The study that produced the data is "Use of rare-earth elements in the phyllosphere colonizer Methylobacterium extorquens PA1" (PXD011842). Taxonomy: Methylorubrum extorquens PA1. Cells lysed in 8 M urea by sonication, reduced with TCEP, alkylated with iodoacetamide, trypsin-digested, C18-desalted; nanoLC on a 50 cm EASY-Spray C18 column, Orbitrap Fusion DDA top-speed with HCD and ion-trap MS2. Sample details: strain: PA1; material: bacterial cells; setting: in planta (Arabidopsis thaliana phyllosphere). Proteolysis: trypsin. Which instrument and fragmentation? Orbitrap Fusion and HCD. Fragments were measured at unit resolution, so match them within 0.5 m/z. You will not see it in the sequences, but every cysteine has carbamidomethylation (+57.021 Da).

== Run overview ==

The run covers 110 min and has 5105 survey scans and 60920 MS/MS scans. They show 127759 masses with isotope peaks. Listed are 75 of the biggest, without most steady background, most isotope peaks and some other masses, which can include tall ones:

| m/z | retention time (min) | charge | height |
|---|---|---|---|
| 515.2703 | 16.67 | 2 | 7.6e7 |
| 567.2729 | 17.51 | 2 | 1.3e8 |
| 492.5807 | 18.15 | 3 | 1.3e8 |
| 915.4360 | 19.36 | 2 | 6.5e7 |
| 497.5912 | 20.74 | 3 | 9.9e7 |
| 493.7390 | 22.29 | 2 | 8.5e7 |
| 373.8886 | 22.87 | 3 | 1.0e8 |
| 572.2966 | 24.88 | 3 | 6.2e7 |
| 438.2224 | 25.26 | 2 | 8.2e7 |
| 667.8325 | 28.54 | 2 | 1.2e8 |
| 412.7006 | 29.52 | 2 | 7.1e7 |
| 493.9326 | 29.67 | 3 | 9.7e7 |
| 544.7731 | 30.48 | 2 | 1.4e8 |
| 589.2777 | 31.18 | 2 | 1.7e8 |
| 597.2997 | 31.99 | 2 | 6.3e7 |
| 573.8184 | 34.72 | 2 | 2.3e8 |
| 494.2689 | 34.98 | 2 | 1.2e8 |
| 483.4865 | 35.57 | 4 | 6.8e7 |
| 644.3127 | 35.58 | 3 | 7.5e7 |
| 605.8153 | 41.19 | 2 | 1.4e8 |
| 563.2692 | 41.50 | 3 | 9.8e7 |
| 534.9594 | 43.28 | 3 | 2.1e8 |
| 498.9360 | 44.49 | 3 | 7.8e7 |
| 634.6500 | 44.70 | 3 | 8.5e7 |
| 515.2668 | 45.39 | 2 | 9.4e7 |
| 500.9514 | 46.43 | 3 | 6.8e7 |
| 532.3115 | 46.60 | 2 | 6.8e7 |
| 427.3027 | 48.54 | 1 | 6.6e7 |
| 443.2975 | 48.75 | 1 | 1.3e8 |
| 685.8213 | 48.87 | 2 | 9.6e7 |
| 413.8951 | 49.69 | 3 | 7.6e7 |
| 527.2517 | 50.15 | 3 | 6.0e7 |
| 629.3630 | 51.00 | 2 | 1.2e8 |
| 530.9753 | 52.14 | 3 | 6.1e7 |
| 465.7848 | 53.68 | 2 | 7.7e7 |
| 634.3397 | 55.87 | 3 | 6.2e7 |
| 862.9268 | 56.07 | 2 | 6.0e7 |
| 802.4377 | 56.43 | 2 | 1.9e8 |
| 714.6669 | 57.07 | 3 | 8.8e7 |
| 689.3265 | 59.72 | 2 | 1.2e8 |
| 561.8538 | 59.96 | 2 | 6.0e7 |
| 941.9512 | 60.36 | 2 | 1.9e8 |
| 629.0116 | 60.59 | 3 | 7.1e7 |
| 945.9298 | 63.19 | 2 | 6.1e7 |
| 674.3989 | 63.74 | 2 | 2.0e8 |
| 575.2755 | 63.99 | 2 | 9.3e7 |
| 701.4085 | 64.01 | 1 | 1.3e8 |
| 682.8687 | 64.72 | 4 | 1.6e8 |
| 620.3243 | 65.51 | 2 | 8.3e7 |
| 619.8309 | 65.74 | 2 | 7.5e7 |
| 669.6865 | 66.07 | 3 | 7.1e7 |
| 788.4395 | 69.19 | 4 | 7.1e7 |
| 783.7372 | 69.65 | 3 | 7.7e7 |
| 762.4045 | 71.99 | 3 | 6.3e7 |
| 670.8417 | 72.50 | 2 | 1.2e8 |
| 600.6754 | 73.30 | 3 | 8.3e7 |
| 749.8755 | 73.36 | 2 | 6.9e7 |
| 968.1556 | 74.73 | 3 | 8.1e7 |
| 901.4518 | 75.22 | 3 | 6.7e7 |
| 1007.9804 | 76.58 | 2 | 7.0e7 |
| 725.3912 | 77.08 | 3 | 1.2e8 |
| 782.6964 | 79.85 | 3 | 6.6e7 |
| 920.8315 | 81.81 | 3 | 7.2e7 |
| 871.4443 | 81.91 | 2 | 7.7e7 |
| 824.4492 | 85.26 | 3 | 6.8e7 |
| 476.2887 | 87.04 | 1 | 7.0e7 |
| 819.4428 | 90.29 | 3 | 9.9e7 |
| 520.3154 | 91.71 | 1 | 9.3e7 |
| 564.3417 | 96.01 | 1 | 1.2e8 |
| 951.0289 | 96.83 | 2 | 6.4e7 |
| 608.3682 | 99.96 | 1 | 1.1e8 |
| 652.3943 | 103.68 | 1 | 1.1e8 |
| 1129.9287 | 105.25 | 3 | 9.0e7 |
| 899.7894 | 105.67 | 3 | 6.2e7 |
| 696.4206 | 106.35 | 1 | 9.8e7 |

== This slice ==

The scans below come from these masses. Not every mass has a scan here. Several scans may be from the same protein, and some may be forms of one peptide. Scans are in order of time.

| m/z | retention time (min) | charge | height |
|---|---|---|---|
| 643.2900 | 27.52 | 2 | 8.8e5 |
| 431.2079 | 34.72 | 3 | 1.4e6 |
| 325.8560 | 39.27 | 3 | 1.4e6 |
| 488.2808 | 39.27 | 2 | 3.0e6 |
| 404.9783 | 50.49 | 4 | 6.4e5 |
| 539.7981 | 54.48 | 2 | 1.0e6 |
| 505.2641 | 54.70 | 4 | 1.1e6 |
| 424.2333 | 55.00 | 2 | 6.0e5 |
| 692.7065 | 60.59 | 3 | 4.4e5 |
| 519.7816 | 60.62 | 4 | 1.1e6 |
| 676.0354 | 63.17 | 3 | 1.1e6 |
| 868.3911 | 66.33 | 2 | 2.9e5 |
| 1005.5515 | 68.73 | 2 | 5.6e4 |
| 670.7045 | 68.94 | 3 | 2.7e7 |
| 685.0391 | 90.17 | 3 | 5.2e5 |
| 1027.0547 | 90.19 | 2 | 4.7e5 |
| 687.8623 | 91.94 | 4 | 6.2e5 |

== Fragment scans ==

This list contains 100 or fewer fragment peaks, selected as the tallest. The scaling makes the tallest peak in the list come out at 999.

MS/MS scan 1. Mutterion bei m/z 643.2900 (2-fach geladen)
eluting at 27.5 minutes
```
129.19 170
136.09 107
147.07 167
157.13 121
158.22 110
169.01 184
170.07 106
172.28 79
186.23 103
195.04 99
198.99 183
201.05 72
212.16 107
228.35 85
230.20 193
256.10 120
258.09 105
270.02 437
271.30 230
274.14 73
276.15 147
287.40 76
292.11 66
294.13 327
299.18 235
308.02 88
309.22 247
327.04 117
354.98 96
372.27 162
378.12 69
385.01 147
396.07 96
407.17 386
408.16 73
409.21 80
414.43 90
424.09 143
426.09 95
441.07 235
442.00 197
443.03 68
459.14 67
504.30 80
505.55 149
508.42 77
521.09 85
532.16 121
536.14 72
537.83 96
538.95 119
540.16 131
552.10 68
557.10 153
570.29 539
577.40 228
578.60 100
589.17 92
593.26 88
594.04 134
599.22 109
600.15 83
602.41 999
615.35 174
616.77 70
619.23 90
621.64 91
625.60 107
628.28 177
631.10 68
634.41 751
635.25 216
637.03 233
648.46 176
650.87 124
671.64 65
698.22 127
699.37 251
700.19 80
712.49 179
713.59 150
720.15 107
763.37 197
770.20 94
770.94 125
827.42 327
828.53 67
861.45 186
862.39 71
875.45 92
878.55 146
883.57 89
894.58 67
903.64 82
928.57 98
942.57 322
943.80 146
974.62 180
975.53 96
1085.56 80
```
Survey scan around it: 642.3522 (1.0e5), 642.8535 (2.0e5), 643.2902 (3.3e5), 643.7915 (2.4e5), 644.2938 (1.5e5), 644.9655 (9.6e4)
Peptide call: QGSADDAAYIM(+15.99)K (0.99)
Protein: NAD(P) transhydrogenase subunit beta (pntB, A0A1S1P869, Methylorubrum extorquens)
Assigned peaks:
* 147.07 = y1
* 294.13 = y2
* 407.17 = y3
* 570.29 = y4
* 712.49 = y6
* 827.42 = y7
* 414.43 = y7++
* 942.57 = y8
* 186.23 = b2
* 459.14 = b5
* 129.19 = y1-H2O
* 276.15 = y2-H2O
* 169.01 = b2-NH3
* 256.10 = b3-NH3
* 327.04 = b4-NH3
* 441.07 = b5-H2O
* 557.10 = b6-NH3
* 628.28 = b7-NH3
* 698.22 = b8-H2O
* 861.45 = b9-H2O
* 634.41 = parent-H2O++
* 136.09 = immonium Y
* 408.16 = y3 13C
* 828.53 = y7 13C

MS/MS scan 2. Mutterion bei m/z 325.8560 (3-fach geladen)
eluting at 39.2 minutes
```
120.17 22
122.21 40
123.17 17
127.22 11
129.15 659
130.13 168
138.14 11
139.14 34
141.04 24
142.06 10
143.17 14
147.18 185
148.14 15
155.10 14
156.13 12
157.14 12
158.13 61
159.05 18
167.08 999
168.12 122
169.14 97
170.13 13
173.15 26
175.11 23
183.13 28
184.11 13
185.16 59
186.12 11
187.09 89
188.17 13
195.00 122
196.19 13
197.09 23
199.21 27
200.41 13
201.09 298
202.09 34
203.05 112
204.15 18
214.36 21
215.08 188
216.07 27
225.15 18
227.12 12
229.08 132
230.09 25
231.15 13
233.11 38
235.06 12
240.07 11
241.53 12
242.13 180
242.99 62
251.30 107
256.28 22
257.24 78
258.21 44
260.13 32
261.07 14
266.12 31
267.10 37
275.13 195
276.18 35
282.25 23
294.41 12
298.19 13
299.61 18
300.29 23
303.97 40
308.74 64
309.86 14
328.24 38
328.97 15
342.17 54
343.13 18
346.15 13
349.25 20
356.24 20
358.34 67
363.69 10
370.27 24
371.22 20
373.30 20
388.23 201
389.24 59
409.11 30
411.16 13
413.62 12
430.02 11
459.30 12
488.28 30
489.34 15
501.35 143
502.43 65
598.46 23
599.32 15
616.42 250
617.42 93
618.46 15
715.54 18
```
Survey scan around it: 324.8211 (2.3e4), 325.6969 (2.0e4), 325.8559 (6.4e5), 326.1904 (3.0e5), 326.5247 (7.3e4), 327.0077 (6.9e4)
Peptide call: EMVDLLKK (0.99)
Protein: NAD(P) transhydrogenase subunit beta (pntB, A0A1S1P869, Methylorubrum extorquens)
Assigned peaks:
* 147.18 = y1
* 275.13 = y2
* 388.23 = y3
* 501.35 = y4
* 251.30 = y4++
* 616.42 = y5
* 308.74 = y5++
* 358.34 = y6++
* 129.15 = y1-H2O
* 370.27 = y3-H2O
* 229.08 = b4-H2O++
* 233.11 = a2
* 389.24 = y3 13C
* 502.43 = y4 13C
* 617.42 = y5 13C

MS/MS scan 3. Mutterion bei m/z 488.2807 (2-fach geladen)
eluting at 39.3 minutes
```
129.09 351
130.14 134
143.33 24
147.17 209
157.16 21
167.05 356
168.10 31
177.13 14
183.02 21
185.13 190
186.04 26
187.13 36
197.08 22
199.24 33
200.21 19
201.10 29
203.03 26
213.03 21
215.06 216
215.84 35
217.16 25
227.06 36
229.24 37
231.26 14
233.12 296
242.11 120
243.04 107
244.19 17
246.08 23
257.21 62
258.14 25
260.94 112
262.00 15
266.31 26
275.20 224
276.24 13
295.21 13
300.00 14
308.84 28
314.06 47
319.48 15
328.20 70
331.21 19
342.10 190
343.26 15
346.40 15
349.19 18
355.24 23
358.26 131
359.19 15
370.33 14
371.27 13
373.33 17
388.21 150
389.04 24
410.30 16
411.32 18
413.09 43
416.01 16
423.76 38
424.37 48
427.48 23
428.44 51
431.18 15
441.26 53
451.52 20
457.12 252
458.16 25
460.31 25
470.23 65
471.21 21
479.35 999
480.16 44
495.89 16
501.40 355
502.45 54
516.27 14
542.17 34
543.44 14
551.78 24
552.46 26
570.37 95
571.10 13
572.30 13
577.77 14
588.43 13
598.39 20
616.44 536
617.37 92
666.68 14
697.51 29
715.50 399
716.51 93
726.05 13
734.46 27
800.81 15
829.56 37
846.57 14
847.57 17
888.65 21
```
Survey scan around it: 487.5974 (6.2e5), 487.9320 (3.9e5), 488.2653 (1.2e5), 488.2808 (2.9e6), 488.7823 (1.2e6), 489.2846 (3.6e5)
Same neutral mass as scan 2, at another charge and at about the same time. Recurring here: scan 2's y1, y2, y3, y4, y5 and y6++.
Peptide call: EMVDLLKK (0.99)
Protein: NAD(P) transhydrogenase subunit beta (pntB, A0A1S1P869, Methylorubrum extorquens)
Assigned peaks:
* 147.17 = y1
* 275.20 = y2
* 388.21 = y3
* 501.40 = y4
* 616.44 = y5
* 715.50 = y6
* 358.26 = y6++
* 423.76 = y7++
* 129.09 = y1-H2O
* 257.21 = y2-H2O
* 598.39 = y5-H2O
* 697.51 = y6-H2O
* 342.10 = b3-H2O
* 457.12 = b4-H2O
* 570.37 = b5-H2O
* 233.12 = a2
* 479.35 = parent-H2O++
* 389.04 = y3 13C
* 458.16 = b4-H2O 13C
* 502.45 = y4 13C
* 617.37 = y5 13C
* 716.51 = y6 13C

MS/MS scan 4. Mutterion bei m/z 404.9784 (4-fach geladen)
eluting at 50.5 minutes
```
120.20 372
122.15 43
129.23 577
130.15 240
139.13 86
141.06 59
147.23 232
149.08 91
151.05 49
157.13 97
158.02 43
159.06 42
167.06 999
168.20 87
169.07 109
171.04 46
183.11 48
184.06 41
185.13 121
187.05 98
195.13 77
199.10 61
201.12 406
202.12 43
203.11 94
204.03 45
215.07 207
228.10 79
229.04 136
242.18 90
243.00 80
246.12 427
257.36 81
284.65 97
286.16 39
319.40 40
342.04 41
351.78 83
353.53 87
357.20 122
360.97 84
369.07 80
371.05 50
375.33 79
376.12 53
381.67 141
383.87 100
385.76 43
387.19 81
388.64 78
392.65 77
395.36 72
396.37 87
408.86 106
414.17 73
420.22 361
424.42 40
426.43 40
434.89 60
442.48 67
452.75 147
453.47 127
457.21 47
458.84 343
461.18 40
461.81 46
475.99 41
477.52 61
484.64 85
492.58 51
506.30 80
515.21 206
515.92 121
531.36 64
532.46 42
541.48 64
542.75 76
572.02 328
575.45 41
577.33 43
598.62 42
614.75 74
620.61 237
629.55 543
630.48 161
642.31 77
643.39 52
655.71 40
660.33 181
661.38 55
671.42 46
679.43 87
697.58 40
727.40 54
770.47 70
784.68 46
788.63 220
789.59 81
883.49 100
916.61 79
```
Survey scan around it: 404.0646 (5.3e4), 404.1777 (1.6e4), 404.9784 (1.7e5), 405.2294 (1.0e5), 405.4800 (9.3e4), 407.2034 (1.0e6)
Against scan 2, the neutral mass is about 641.34 Da heavier. Shared peaks include that scan's y1. Moved by the same mass, divided by the ion's charge: scan 2's y2 to 916.61 (y8 here), y4++ to 572.02 (y10++ here), y5++ to 629.55 (y11++ here).
Peptide call: EMVDLLKKEGVEVK (0.99)
Protein: NAD(P) transhydrogenase subunit beta (pntB, A0A1S1P869, Methylorubrum extorquens)
Assigned peaks:
* 147.23 = y1
* 246.12 = y2
* 375.33 = y3
* 531.36 = y5
* 660.33 = y6
* 788.63 = y7
* 916.61 = y8
* 458.84 = y8++
* 515.21 = y9++
* 572.02 = y10++
* 629.55 = y11++
* 420.22 = y11+++
* 129.23 = y1-H2O
* 357.20 = y3-H2O or b9-H2O+++
* 661.38 = y6 13C
* 789.59 = y7 13C

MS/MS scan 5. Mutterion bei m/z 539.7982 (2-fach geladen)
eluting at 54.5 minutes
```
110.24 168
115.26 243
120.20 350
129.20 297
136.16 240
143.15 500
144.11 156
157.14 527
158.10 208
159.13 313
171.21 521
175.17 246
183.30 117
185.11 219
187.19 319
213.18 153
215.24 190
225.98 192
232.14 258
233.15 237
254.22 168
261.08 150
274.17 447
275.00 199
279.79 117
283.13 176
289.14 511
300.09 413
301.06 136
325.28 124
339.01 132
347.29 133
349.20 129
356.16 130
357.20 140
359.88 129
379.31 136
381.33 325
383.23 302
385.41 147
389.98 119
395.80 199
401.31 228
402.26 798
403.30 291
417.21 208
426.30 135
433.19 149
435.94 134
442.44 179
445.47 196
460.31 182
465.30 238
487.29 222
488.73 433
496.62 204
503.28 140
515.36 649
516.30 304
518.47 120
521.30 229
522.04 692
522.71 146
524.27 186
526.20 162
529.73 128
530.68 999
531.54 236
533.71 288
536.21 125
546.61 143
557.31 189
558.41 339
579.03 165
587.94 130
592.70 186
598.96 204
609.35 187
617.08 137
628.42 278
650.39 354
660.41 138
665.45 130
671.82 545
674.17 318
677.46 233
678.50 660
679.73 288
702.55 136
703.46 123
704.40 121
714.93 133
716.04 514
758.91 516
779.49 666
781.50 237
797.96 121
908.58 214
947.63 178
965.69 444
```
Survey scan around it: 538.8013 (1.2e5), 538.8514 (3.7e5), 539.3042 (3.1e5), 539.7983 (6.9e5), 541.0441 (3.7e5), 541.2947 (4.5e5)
Peptide call: LGETYLLGGR (0.99)
Protein: dTDP-glucose 4,6-dehydratase (rffG, A0A2N9ARY7, Methylorubrum extorquens)
Assigned peaks:
* 175.17 = y1
* 232.14 = y2
* 289.14 = y3
* 402.26 = y4
* 515.36 = y5
* 678.50 = y6
* 779.49 = y7
* 908.58 = y8
* 965.69 = y9
* 171.21 = b2
* 300.09 = b3
* 401.31 = b4
* 677.46 = b6
* 157.14 = y1-H2O
* 383.23 = b4-H2O
* 143.15 = a2
* 530.68 = parent-H2O++
* 136.16 = immonium Y
* 403.30 = y4 13C
* 516.30 = y5 13C

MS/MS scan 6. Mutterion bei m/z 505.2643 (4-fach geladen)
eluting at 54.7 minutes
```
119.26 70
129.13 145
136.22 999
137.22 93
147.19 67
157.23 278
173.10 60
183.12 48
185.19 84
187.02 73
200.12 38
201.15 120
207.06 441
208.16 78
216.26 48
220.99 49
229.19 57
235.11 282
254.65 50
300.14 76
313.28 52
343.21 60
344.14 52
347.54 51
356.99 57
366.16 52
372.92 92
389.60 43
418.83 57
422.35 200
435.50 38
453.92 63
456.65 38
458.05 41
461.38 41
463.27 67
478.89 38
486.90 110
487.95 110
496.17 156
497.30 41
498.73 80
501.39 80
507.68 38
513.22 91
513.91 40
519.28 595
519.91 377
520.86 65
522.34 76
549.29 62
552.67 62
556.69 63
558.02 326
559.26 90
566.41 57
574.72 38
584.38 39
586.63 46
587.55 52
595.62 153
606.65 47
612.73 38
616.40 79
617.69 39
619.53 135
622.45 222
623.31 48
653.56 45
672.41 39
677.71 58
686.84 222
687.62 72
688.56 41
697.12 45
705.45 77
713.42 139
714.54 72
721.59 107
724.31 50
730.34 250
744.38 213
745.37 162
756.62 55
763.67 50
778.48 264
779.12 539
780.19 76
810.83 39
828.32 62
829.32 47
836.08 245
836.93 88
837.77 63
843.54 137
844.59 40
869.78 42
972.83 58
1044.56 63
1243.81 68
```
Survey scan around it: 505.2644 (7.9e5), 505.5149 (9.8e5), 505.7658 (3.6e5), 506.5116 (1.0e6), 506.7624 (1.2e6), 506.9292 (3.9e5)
Peptide call: YAIDPSKAEAEVGWRPTK (0.99)
Protein: dTDP-glucose 4,6-dehydratase (rffG, A0A2N9ARY7, Methylorubrum extorquens)
Assigned peaks:
* 147.19 = y1
* 501.39 = y4
* 744.38 = y6
* 372.92 = y6++
* 843.54 = y7
* 422.35 = y7++
* 522.34 = y9++
* 622.45 = y11++
* 686.84 = y12++
* 730.34 = y13++
* 778.48 = y14++
* 519.28 = y14+++
* 836.08 = y15++
* 558.02 = y15+++
* 595.62 = y16+++
* 235.11 = b2
* 463.27 = b4
* 129.13 = y1-H2O
* 207.06 = a2
* 486.90 = y8++ or y13+++
* 136.22 = immonium Y
* 844.59 = y7 13C

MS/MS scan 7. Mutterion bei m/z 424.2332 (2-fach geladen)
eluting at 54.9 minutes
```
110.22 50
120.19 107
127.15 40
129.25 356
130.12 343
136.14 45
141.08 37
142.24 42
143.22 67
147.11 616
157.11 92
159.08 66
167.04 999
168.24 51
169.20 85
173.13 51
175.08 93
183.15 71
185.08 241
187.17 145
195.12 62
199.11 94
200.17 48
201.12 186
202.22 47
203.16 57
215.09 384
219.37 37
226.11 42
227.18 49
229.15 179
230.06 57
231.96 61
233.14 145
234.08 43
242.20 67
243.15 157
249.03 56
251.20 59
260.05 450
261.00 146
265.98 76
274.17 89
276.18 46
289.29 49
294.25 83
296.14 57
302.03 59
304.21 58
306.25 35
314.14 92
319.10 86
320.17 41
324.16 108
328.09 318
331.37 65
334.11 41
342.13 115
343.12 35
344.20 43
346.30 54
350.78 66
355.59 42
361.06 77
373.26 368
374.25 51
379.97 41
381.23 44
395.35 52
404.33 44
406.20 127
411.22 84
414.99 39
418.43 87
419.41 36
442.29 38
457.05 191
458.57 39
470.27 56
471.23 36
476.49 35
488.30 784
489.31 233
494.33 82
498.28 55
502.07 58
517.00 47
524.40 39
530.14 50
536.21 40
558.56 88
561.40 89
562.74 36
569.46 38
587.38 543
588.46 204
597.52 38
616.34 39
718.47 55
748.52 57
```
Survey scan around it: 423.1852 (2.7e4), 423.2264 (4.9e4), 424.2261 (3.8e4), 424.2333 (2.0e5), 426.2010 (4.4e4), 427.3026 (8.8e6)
Compared with scan 2, the neutral mass is about 128.09 Da lighter. The peaks in common include scan 2's y1. Shifted by that mass, divided by the ion's charge: scan 2's y3 to 260.05 (y2 here), y4 to 373.26 (y3 here), y5 to 488.30 (y4 here), y6++ to 294.25 (y5++ here).
Peptide call: EMVDLLK (0.99)
Protein: NAD(P) transhydrogenase subunit beta (pntB, A0A1S1P869, Methylorubrum extorquens)
Assigned peaks:
* 147.11 = y1
* 260.05 = y2
* 373.26 = y3
* 488.30 = y4
* 587.38 = y5
* 294.25 = y5++
* 718.47 = y6
* 242.20 = y2-H2O
* 470.27 = y4-H2O
* 342.13 = b3-H2O
* 233.14 = a2
* 243.15 = y2-NH3 or b2-H2O
* 374.25 = y3 13C
* 489.31 = y4 13C
* 588.46 = y5 13C

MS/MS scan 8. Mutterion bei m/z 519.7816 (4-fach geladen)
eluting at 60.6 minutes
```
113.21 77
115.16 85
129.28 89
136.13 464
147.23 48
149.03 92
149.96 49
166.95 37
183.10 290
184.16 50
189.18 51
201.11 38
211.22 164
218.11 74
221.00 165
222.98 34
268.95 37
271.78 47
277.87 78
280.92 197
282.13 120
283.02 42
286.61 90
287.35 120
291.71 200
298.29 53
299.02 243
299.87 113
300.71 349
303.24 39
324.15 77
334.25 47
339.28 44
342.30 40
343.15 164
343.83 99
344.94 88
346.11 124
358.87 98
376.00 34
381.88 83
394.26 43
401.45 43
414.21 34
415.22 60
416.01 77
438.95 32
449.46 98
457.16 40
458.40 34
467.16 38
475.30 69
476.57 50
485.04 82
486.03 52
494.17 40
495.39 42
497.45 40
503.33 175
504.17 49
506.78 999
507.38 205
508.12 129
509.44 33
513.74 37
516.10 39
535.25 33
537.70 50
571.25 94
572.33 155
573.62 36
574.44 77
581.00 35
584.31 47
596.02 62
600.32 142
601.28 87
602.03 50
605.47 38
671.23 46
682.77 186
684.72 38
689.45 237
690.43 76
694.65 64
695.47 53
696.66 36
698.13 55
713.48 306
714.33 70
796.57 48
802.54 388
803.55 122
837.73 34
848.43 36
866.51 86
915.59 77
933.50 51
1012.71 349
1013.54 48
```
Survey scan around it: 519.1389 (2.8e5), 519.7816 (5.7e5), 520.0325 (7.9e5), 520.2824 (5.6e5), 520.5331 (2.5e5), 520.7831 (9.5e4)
Peptide call: TDKASPIYGMPILDVEKAK (0.99)
Protein: NAD(P) transhydrogenase subunit beta (pntB, A0A1S1P869, Methylorubrum extorquens)
Assigned peaks:
* 147.23 = y1
* 475.30 = y4
* 574.44 = y5
* 689.45 = y6
* 802.54 = y7
* 915.59 = y8
* 1012.71 = y9
* 506.78 = y9++
* 682.77 = y12++
* 503.33 = b5
* 600.32 = b6
* 300.71 = b6++
* 713.48 = b7
* 933.50 = b9
* 189.18 = a2
* 136.13 = immonium Y
* 504.17 = b5 13C
* 690.43 = y6 13C
* 714.33 = b7 13C
* 803.55 = y7 13C
* 1013.54 = y9 13C

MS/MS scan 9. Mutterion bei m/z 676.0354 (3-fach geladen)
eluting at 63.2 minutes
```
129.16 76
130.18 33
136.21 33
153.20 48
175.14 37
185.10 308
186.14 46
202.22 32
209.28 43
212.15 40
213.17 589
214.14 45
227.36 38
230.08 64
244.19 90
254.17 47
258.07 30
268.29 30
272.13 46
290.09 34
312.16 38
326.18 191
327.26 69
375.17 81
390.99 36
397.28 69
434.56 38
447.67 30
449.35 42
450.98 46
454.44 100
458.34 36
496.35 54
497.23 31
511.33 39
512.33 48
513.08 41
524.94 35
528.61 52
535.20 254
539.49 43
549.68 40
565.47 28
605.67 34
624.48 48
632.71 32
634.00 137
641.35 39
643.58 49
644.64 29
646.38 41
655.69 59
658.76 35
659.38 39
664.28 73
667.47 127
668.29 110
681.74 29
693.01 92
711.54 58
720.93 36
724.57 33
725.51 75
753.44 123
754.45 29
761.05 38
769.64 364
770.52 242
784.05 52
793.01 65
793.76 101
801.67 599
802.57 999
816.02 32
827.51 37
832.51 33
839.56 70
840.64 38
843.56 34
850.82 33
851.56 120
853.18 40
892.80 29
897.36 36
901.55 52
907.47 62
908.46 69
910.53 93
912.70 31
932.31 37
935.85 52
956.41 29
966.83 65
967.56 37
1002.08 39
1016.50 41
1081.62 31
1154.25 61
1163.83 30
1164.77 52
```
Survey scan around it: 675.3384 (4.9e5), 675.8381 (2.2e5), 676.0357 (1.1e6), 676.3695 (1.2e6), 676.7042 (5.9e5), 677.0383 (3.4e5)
Peptide call: VIIVPGYGM(+15.99)AVAQAQHSLR (0.99)
Protein: NAD(P) transhydrogenase subunit beta (pntB, A0A1S1P869, Methylorubrum extorquens)
Assigned peaks:
* 175.14 = y1
* 375.17 = y3
* 512.33 = y4
* 711.54 = y6
* 839.56 = y7
* 910.53 = y8
* 801.67 = y15++
* 213.17 = b2
* 326.18 = b3
* 634.00 = y12-H2O++
* 185.10 = a2
* 136.21 = immonium Y
* 840.64 = y7 13C

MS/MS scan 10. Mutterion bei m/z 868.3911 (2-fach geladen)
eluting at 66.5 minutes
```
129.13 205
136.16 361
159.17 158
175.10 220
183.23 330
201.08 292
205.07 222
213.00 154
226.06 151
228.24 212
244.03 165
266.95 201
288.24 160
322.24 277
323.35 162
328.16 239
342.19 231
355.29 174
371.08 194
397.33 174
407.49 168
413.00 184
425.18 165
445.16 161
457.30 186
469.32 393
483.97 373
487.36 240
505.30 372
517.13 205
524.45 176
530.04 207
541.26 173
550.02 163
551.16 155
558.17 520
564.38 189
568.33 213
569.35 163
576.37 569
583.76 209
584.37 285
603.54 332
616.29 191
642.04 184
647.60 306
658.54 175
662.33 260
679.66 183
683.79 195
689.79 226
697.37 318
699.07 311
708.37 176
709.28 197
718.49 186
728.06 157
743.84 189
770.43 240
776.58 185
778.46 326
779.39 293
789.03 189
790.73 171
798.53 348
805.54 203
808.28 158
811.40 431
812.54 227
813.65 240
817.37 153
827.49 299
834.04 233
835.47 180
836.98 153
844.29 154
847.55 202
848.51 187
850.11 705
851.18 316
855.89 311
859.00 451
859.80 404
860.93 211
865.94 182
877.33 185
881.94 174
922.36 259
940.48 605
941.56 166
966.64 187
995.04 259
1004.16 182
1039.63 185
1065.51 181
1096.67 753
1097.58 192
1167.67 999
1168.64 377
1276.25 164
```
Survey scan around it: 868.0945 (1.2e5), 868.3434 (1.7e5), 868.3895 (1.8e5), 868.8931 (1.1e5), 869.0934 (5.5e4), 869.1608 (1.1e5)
Peptide call: GM(+15.99)GSGYAGVENEVFFR (0.99)
Protein: NAD(P) transhydrogenase subunit beta (pntB, A0A1S1P869, Methylorubrum extorquens)
Assigned peaks:
* 175.10 = y1
* 322.24 = y2
* 469.32 = y3
* 568.33 = y4
* 811.40 = y6
* 940.48 = y7
* 1096.67 = y9
* 1167.67 = y10
* 584.37 = y10++
* 205.07 = b2
* 244.03 = b3-H2O
* 778.46 = b9-H2O
* 541.26 = a6
* 697.37 = y5 or b8
* 1039.63 = y8 or b11
* 136.16 = immonium Y
* 812.54 = y6 13C
* 941.56 = y7 13C
* 1097.58 = y9 13C
* 1168.64 = y10 13C

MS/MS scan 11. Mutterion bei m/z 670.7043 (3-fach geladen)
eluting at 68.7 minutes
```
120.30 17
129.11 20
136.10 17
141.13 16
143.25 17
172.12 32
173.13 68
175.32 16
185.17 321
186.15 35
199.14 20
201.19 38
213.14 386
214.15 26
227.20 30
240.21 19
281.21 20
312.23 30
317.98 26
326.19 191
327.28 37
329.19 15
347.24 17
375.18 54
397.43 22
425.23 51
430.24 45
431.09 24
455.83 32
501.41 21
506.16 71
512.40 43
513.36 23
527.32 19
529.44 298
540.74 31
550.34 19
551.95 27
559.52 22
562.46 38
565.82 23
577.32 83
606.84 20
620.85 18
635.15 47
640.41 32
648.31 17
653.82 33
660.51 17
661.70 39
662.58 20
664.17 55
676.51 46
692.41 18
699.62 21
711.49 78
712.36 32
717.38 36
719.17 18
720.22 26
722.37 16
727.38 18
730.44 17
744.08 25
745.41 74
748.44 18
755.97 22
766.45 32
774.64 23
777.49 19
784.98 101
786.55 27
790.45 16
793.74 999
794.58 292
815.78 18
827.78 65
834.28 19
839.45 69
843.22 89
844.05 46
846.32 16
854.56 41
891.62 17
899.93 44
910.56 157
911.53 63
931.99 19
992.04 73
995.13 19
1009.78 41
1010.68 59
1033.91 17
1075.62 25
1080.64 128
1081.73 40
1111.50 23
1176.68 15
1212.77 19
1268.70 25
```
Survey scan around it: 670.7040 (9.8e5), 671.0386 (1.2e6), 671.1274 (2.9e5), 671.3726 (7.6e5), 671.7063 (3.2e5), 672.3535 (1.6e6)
Compared with scan 9, the neutral mass is about 15.99 Da lighter. Recurring here: that scan's b2, b3, y3, y4, y6, y7 and y8. Shifted by that mass, divided by the ion's charge: scan 9's y15++ to 793.74.
Peptide call: VIIVPGYGMAVAQAQHSLR (0.99)
Protein: NAD(P) transhydrogenase subunit beta (pntB, A0A1S1P869, Methylorubrum extorquens)
Assigned peaks:
* 375.18 = y3
* 512.40 = y4
* 640.41 = y5
* 711.49 = y6
* 839.45 = y7
* 910.56 = y8
* 1080.64 = y10
* 540.74 = y10++
* 1268.70 = y12
* 793.74 = y15++
* 529.44 = y15+++
* 843.22 = y16++
* 213.14 = b2
* 326.19 = b3
* 425.23 = b4
* 501.41 = b10++
* 577.32 = b12-H2O++
* 185.17 = a2
* 712.36 = y6 13C
* 911.53 = y8 13C
* 1081.73 = y10 13C

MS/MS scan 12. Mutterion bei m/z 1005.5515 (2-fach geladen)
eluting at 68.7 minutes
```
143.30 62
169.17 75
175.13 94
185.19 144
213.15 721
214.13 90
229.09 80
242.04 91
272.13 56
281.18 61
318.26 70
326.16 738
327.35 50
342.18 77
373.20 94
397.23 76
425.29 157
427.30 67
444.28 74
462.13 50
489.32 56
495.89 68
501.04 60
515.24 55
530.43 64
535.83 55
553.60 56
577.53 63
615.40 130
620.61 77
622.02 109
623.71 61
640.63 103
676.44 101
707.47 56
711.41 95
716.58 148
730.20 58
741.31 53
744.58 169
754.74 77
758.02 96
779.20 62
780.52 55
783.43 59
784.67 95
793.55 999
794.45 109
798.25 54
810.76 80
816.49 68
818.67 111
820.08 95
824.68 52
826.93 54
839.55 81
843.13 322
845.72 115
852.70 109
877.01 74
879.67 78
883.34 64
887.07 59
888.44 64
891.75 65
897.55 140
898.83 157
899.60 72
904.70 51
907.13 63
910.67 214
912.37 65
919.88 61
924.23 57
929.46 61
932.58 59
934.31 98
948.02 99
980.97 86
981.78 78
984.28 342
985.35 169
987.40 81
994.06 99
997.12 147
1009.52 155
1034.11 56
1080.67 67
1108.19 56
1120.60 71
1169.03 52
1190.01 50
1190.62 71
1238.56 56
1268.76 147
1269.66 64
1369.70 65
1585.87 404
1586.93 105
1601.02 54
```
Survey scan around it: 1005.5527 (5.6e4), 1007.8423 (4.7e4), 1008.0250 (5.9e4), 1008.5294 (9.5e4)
Same neutral mass as scan 11, in a different charge state and at about the same time. The peaks in common include that scan's y5, y6, y7, y8, y10, y12, y15++ and y16++.
Peptide call: VIIVPGYGMAVAQAQHSLR (0.99)
Protein: NAD(P) transhydrogenase subunit beta (pntB, A0A1S1P869, Methylorubrum extorquens)
Assigned peaks:
* 175.13 = y1
* 640.63 = y5
* 711.41 = y6
* 839.55 = y7
* 910.67 = y8
* 1009.52 = y9
* 1080.67 = y10
* 1268.76 = y12
* 716.58 = y13++
* 1585.87 = y15
* 793.55 = y15++
* 843.13 = y16++
* 213.15 = b2
* 326.16 = b3
* 425.29 = b4
* 818.67 = b16++
* 784.67 = y15-H2O++
* 185.19 = a2
* 397.23 = a4
* 1269.66 = y12 13C
* 1586.93 = y15 13C

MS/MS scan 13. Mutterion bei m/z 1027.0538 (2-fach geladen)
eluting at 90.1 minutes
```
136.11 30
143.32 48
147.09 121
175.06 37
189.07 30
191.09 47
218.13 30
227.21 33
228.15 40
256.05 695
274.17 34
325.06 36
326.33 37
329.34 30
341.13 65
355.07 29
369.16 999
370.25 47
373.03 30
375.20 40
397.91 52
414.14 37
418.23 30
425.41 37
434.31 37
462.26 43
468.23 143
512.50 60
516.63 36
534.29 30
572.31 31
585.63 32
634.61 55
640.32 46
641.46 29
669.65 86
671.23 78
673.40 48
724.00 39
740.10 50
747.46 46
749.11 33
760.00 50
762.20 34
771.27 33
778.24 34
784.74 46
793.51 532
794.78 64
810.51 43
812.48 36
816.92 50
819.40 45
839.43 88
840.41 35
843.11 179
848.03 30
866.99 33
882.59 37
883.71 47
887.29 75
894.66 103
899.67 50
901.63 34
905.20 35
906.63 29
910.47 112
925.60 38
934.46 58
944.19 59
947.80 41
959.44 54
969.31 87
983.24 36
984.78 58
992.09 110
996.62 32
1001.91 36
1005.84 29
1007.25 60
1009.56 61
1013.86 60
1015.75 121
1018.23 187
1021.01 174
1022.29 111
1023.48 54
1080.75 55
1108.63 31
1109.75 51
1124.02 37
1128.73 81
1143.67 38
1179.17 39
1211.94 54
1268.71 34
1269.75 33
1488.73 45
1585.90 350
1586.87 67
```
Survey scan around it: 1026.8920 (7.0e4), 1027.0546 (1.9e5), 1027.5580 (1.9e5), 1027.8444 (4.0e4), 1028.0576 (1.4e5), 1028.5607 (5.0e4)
Compared with scan 11, the neutral mass is about 43.00 Da heavier. The peaks in common include that scan's y3, y5, y7, y8, y12, y15++ and y16++. Shifted by that mass: that scan's b2 to 256.05, b3 to 369.16, b4 to 468.23.
Peptide call: (+43.01)-VIIVPGYGMAVAQAQHSLR (0.90)
Protein: NAD(P) transhydrogenase subunit beta (pntB, A0A1S1P869, Methylorubrum extorquens)
Assigned peaks:
* 175.06 = y1
* 375.20 = y3
* 640.32 = y5
* 839.43 = y7
* 910.47 = y8
* 1009.56 = y9
* 1268.71 = y12
* 1488.73 = y14
* 1585.90 = y15
* 793.51 = y15++
* 843.11 = y16++
* 256.05 = b2
* 369.16 = b3
* 468.23 = b4
* 1143.67 = b11
* 228.15 = a2
* 341.13 = a3
* 1018.23 = parent-H2O++
* 136.11 = immonium Y
* 370.25 = b3 13C
* 840.41 = y7 13C
* 1269.75 = y12 13C
* 1586.87 = y15 13C

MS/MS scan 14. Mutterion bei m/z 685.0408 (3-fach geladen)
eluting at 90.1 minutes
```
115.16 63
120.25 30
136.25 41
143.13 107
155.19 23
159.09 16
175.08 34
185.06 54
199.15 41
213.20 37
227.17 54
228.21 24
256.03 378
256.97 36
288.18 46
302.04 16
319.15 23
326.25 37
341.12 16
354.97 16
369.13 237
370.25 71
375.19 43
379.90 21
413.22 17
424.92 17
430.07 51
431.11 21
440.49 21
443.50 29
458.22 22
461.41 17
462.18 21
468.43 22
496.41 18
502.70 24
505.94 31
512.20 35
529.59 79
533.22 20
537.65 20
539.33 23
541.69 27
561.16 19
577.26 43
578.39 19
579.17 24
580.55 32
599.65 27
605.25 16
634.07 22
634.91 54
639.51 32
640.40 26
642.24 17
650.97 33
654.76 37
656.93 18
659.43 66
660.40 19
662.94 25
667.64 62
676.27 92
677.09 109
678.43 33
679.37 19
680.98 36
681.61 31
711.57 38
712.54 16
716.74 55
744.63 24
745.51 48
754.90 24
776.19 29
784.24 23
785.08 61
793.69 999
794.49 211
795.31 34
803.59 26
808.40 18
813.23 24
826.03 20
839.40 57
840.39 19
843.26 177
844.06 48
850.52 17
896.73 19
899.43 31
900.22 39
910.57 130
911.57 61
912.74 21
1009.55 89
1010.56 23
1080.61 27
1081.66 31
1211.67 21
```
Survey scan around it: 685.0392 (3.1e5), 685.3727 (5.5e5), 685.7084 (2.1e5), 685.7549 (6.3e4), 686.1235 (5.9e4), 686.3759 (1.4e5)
Same neutral mass as scan 13, at another charge and at about the same time. Recurring here: that scan's b3, y1, y3, y7, y8, y9, y15++ and y16++.
Peptide call: (+43.01)-VIIVPGYGMAVAQAQHSLR (0.90)
Protein: NAD(P) transhydrogenase subunit beta (pntB, A0A1S1P869, Methylorubrum extorquens)
Assigned peaks:
* 175.08 = y1
* 288.18 = y2
* 375.19 = y3
* 512.20 = y4
* 839.40 = y7
* 910.57 = y8
* 1009.55 = y9
* 1080.61 = y10
* 1211.67 = y11
* 634.91 = y12++
* 793.69 = y15++
* 843.26 = y16++
* 899.43 = y17++
* 143.13 = b1
* 256.03 = b2
* 369.13 = b3
* 370.25 = b3 13C
* 840.39 = y7 13C
* 911.57 = y8 13C
* 1010.56 = y9 13C

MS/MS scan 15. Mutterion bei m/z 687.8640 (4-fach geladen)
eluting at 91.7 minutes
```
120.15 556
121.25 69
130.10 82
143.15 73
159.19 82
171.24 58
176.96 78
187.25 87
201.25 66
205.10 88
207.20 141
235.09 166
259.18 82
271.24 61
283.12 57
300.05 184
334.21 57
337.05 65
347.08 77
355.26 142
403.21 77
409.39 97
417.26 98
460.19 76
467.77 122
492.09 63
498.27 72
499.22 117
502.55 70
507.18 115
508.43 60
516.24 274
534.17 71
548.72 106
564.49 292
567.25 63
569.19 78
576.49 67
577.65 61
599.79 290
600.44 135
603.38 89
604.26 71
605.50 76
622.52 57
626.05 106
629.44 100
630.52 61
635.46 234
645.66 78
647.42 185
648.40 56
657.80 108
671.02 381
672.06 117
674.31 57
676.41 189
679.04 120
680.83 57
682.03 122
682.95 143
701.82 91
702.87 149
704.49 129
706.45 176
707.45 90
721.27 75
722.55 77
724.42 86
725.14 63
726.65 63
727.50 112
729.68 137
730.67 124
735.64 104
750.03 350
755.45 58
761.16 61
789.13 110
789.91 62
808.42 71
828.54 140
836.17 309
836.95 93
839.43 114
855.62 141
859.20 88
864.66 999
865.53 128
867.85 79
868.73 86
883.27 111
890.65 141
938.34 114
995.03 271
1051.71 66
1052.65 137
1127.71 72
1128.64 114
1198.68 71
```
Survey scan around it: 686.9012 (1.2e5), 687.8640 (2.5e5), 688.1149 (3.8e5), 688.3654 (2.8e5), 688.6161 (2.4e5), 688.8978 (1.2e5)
Peptide call: SFISVILGGFGGDSAAAAGGGQVETRPVK (0.99)
Protein: NAD(P) transhydrogenase subunit beta (pntB, A0A1S1P869, Methylorubrum extorquens)
Assigned peaks:
* 600.44 = y5
* 828.54 = y7
* 1127.71 = y11
* 564.49 = y11++
* 1198.68 = y12
* 635.46 = y13++
* 671.02 = y14++
* 706.45 = y15++
* 750.03 = y16++
* 836.17 = y18++
* 864.66 = y19++
* 938.34 = y20++
* 995.03 = y22++
* 1051.71 = y23++
* 235.09 = b2
* 647.42 = b6
* 868.73 = b20++
* 130.10 = y1-NH3
* 1052.65 = y10-H2O
* 855.62 = y19-H2O++
* 417.26 = b4-H2O
* 629.44 = b6-H2O
* 207.20 = a2
* 626.05 = b13++ or y20+++
* 120.15 = immonium F
* 648.40 = b6 13C

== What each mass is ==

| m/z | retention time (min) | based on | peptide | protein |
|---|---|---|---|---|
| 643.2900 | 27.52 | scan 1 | QGSADDAAYIM(+15.99)K | pntB |
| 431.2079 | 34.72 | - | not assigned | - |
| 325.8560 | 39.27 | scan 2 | EMVDLLKK | pntB |
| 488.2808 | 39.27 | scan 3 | EMVDLLKK | pntB |
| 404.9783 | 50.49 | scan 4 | EMVDLLKKEGVEVK | pntB |
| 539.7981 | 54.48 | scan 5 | LGETYLLGGR | rffG |
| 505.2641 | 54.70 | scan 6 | YAIDPSKAEAEVGWRPTK | rffG |
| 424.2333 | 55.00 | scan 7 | EMVDLLK | pntB |
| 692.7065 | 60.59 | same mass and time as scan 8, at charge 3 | TDKASPIYGMPILDVEKAK | pntB |
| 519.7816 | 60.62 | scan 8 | TDKASPIYGMPILDVEKAK | pntB |
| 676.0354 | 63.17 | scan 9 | VIIVPGYGM(+15.99)AVAQAQHSLR | pntB |
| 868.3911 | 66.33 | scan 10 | GM(+15.99)GSGYAGVENEVFFR | pntB |
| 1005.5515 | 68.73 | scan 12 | VIIVPGYGMAVAQAQHSLR | pntB |
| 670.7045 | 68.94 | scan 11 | VIIVPGYGMAVAQAQHSLR | pntB |
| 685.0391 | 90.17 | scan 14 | (+43.01)-VIIVPGYGMAVAQAQHSLR | pntB |
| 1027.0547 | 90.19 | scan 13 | (+43.01)-VIIVPGYGMAVAQAQHSLR | pntB |
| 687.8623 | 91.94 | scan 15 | SFISVILGGFGGDSAAAAGGGQVETRPVK | pntB |

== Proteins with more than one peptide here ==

- Scans 1, 2, 3, 4, 7, 8, 9, 10, 11, 12, 13, 14 and 15: 8 peptides of NAD(P) transhydrogenase subunit beta (pntB, A0A1S1P869, Methylorubrum extorquens). These scans cover residues 268-308, 313-345, 404-422 and 430-445 of its 466 residues.
- Scans 5 and 6: 2 peptides of dTDP-glucose 4,6-dehydratase (rffG, A0A2N9ARY7, Methylorubrum extorquens). These scans cover residues 243-252 and 295-312 of its 352 residues.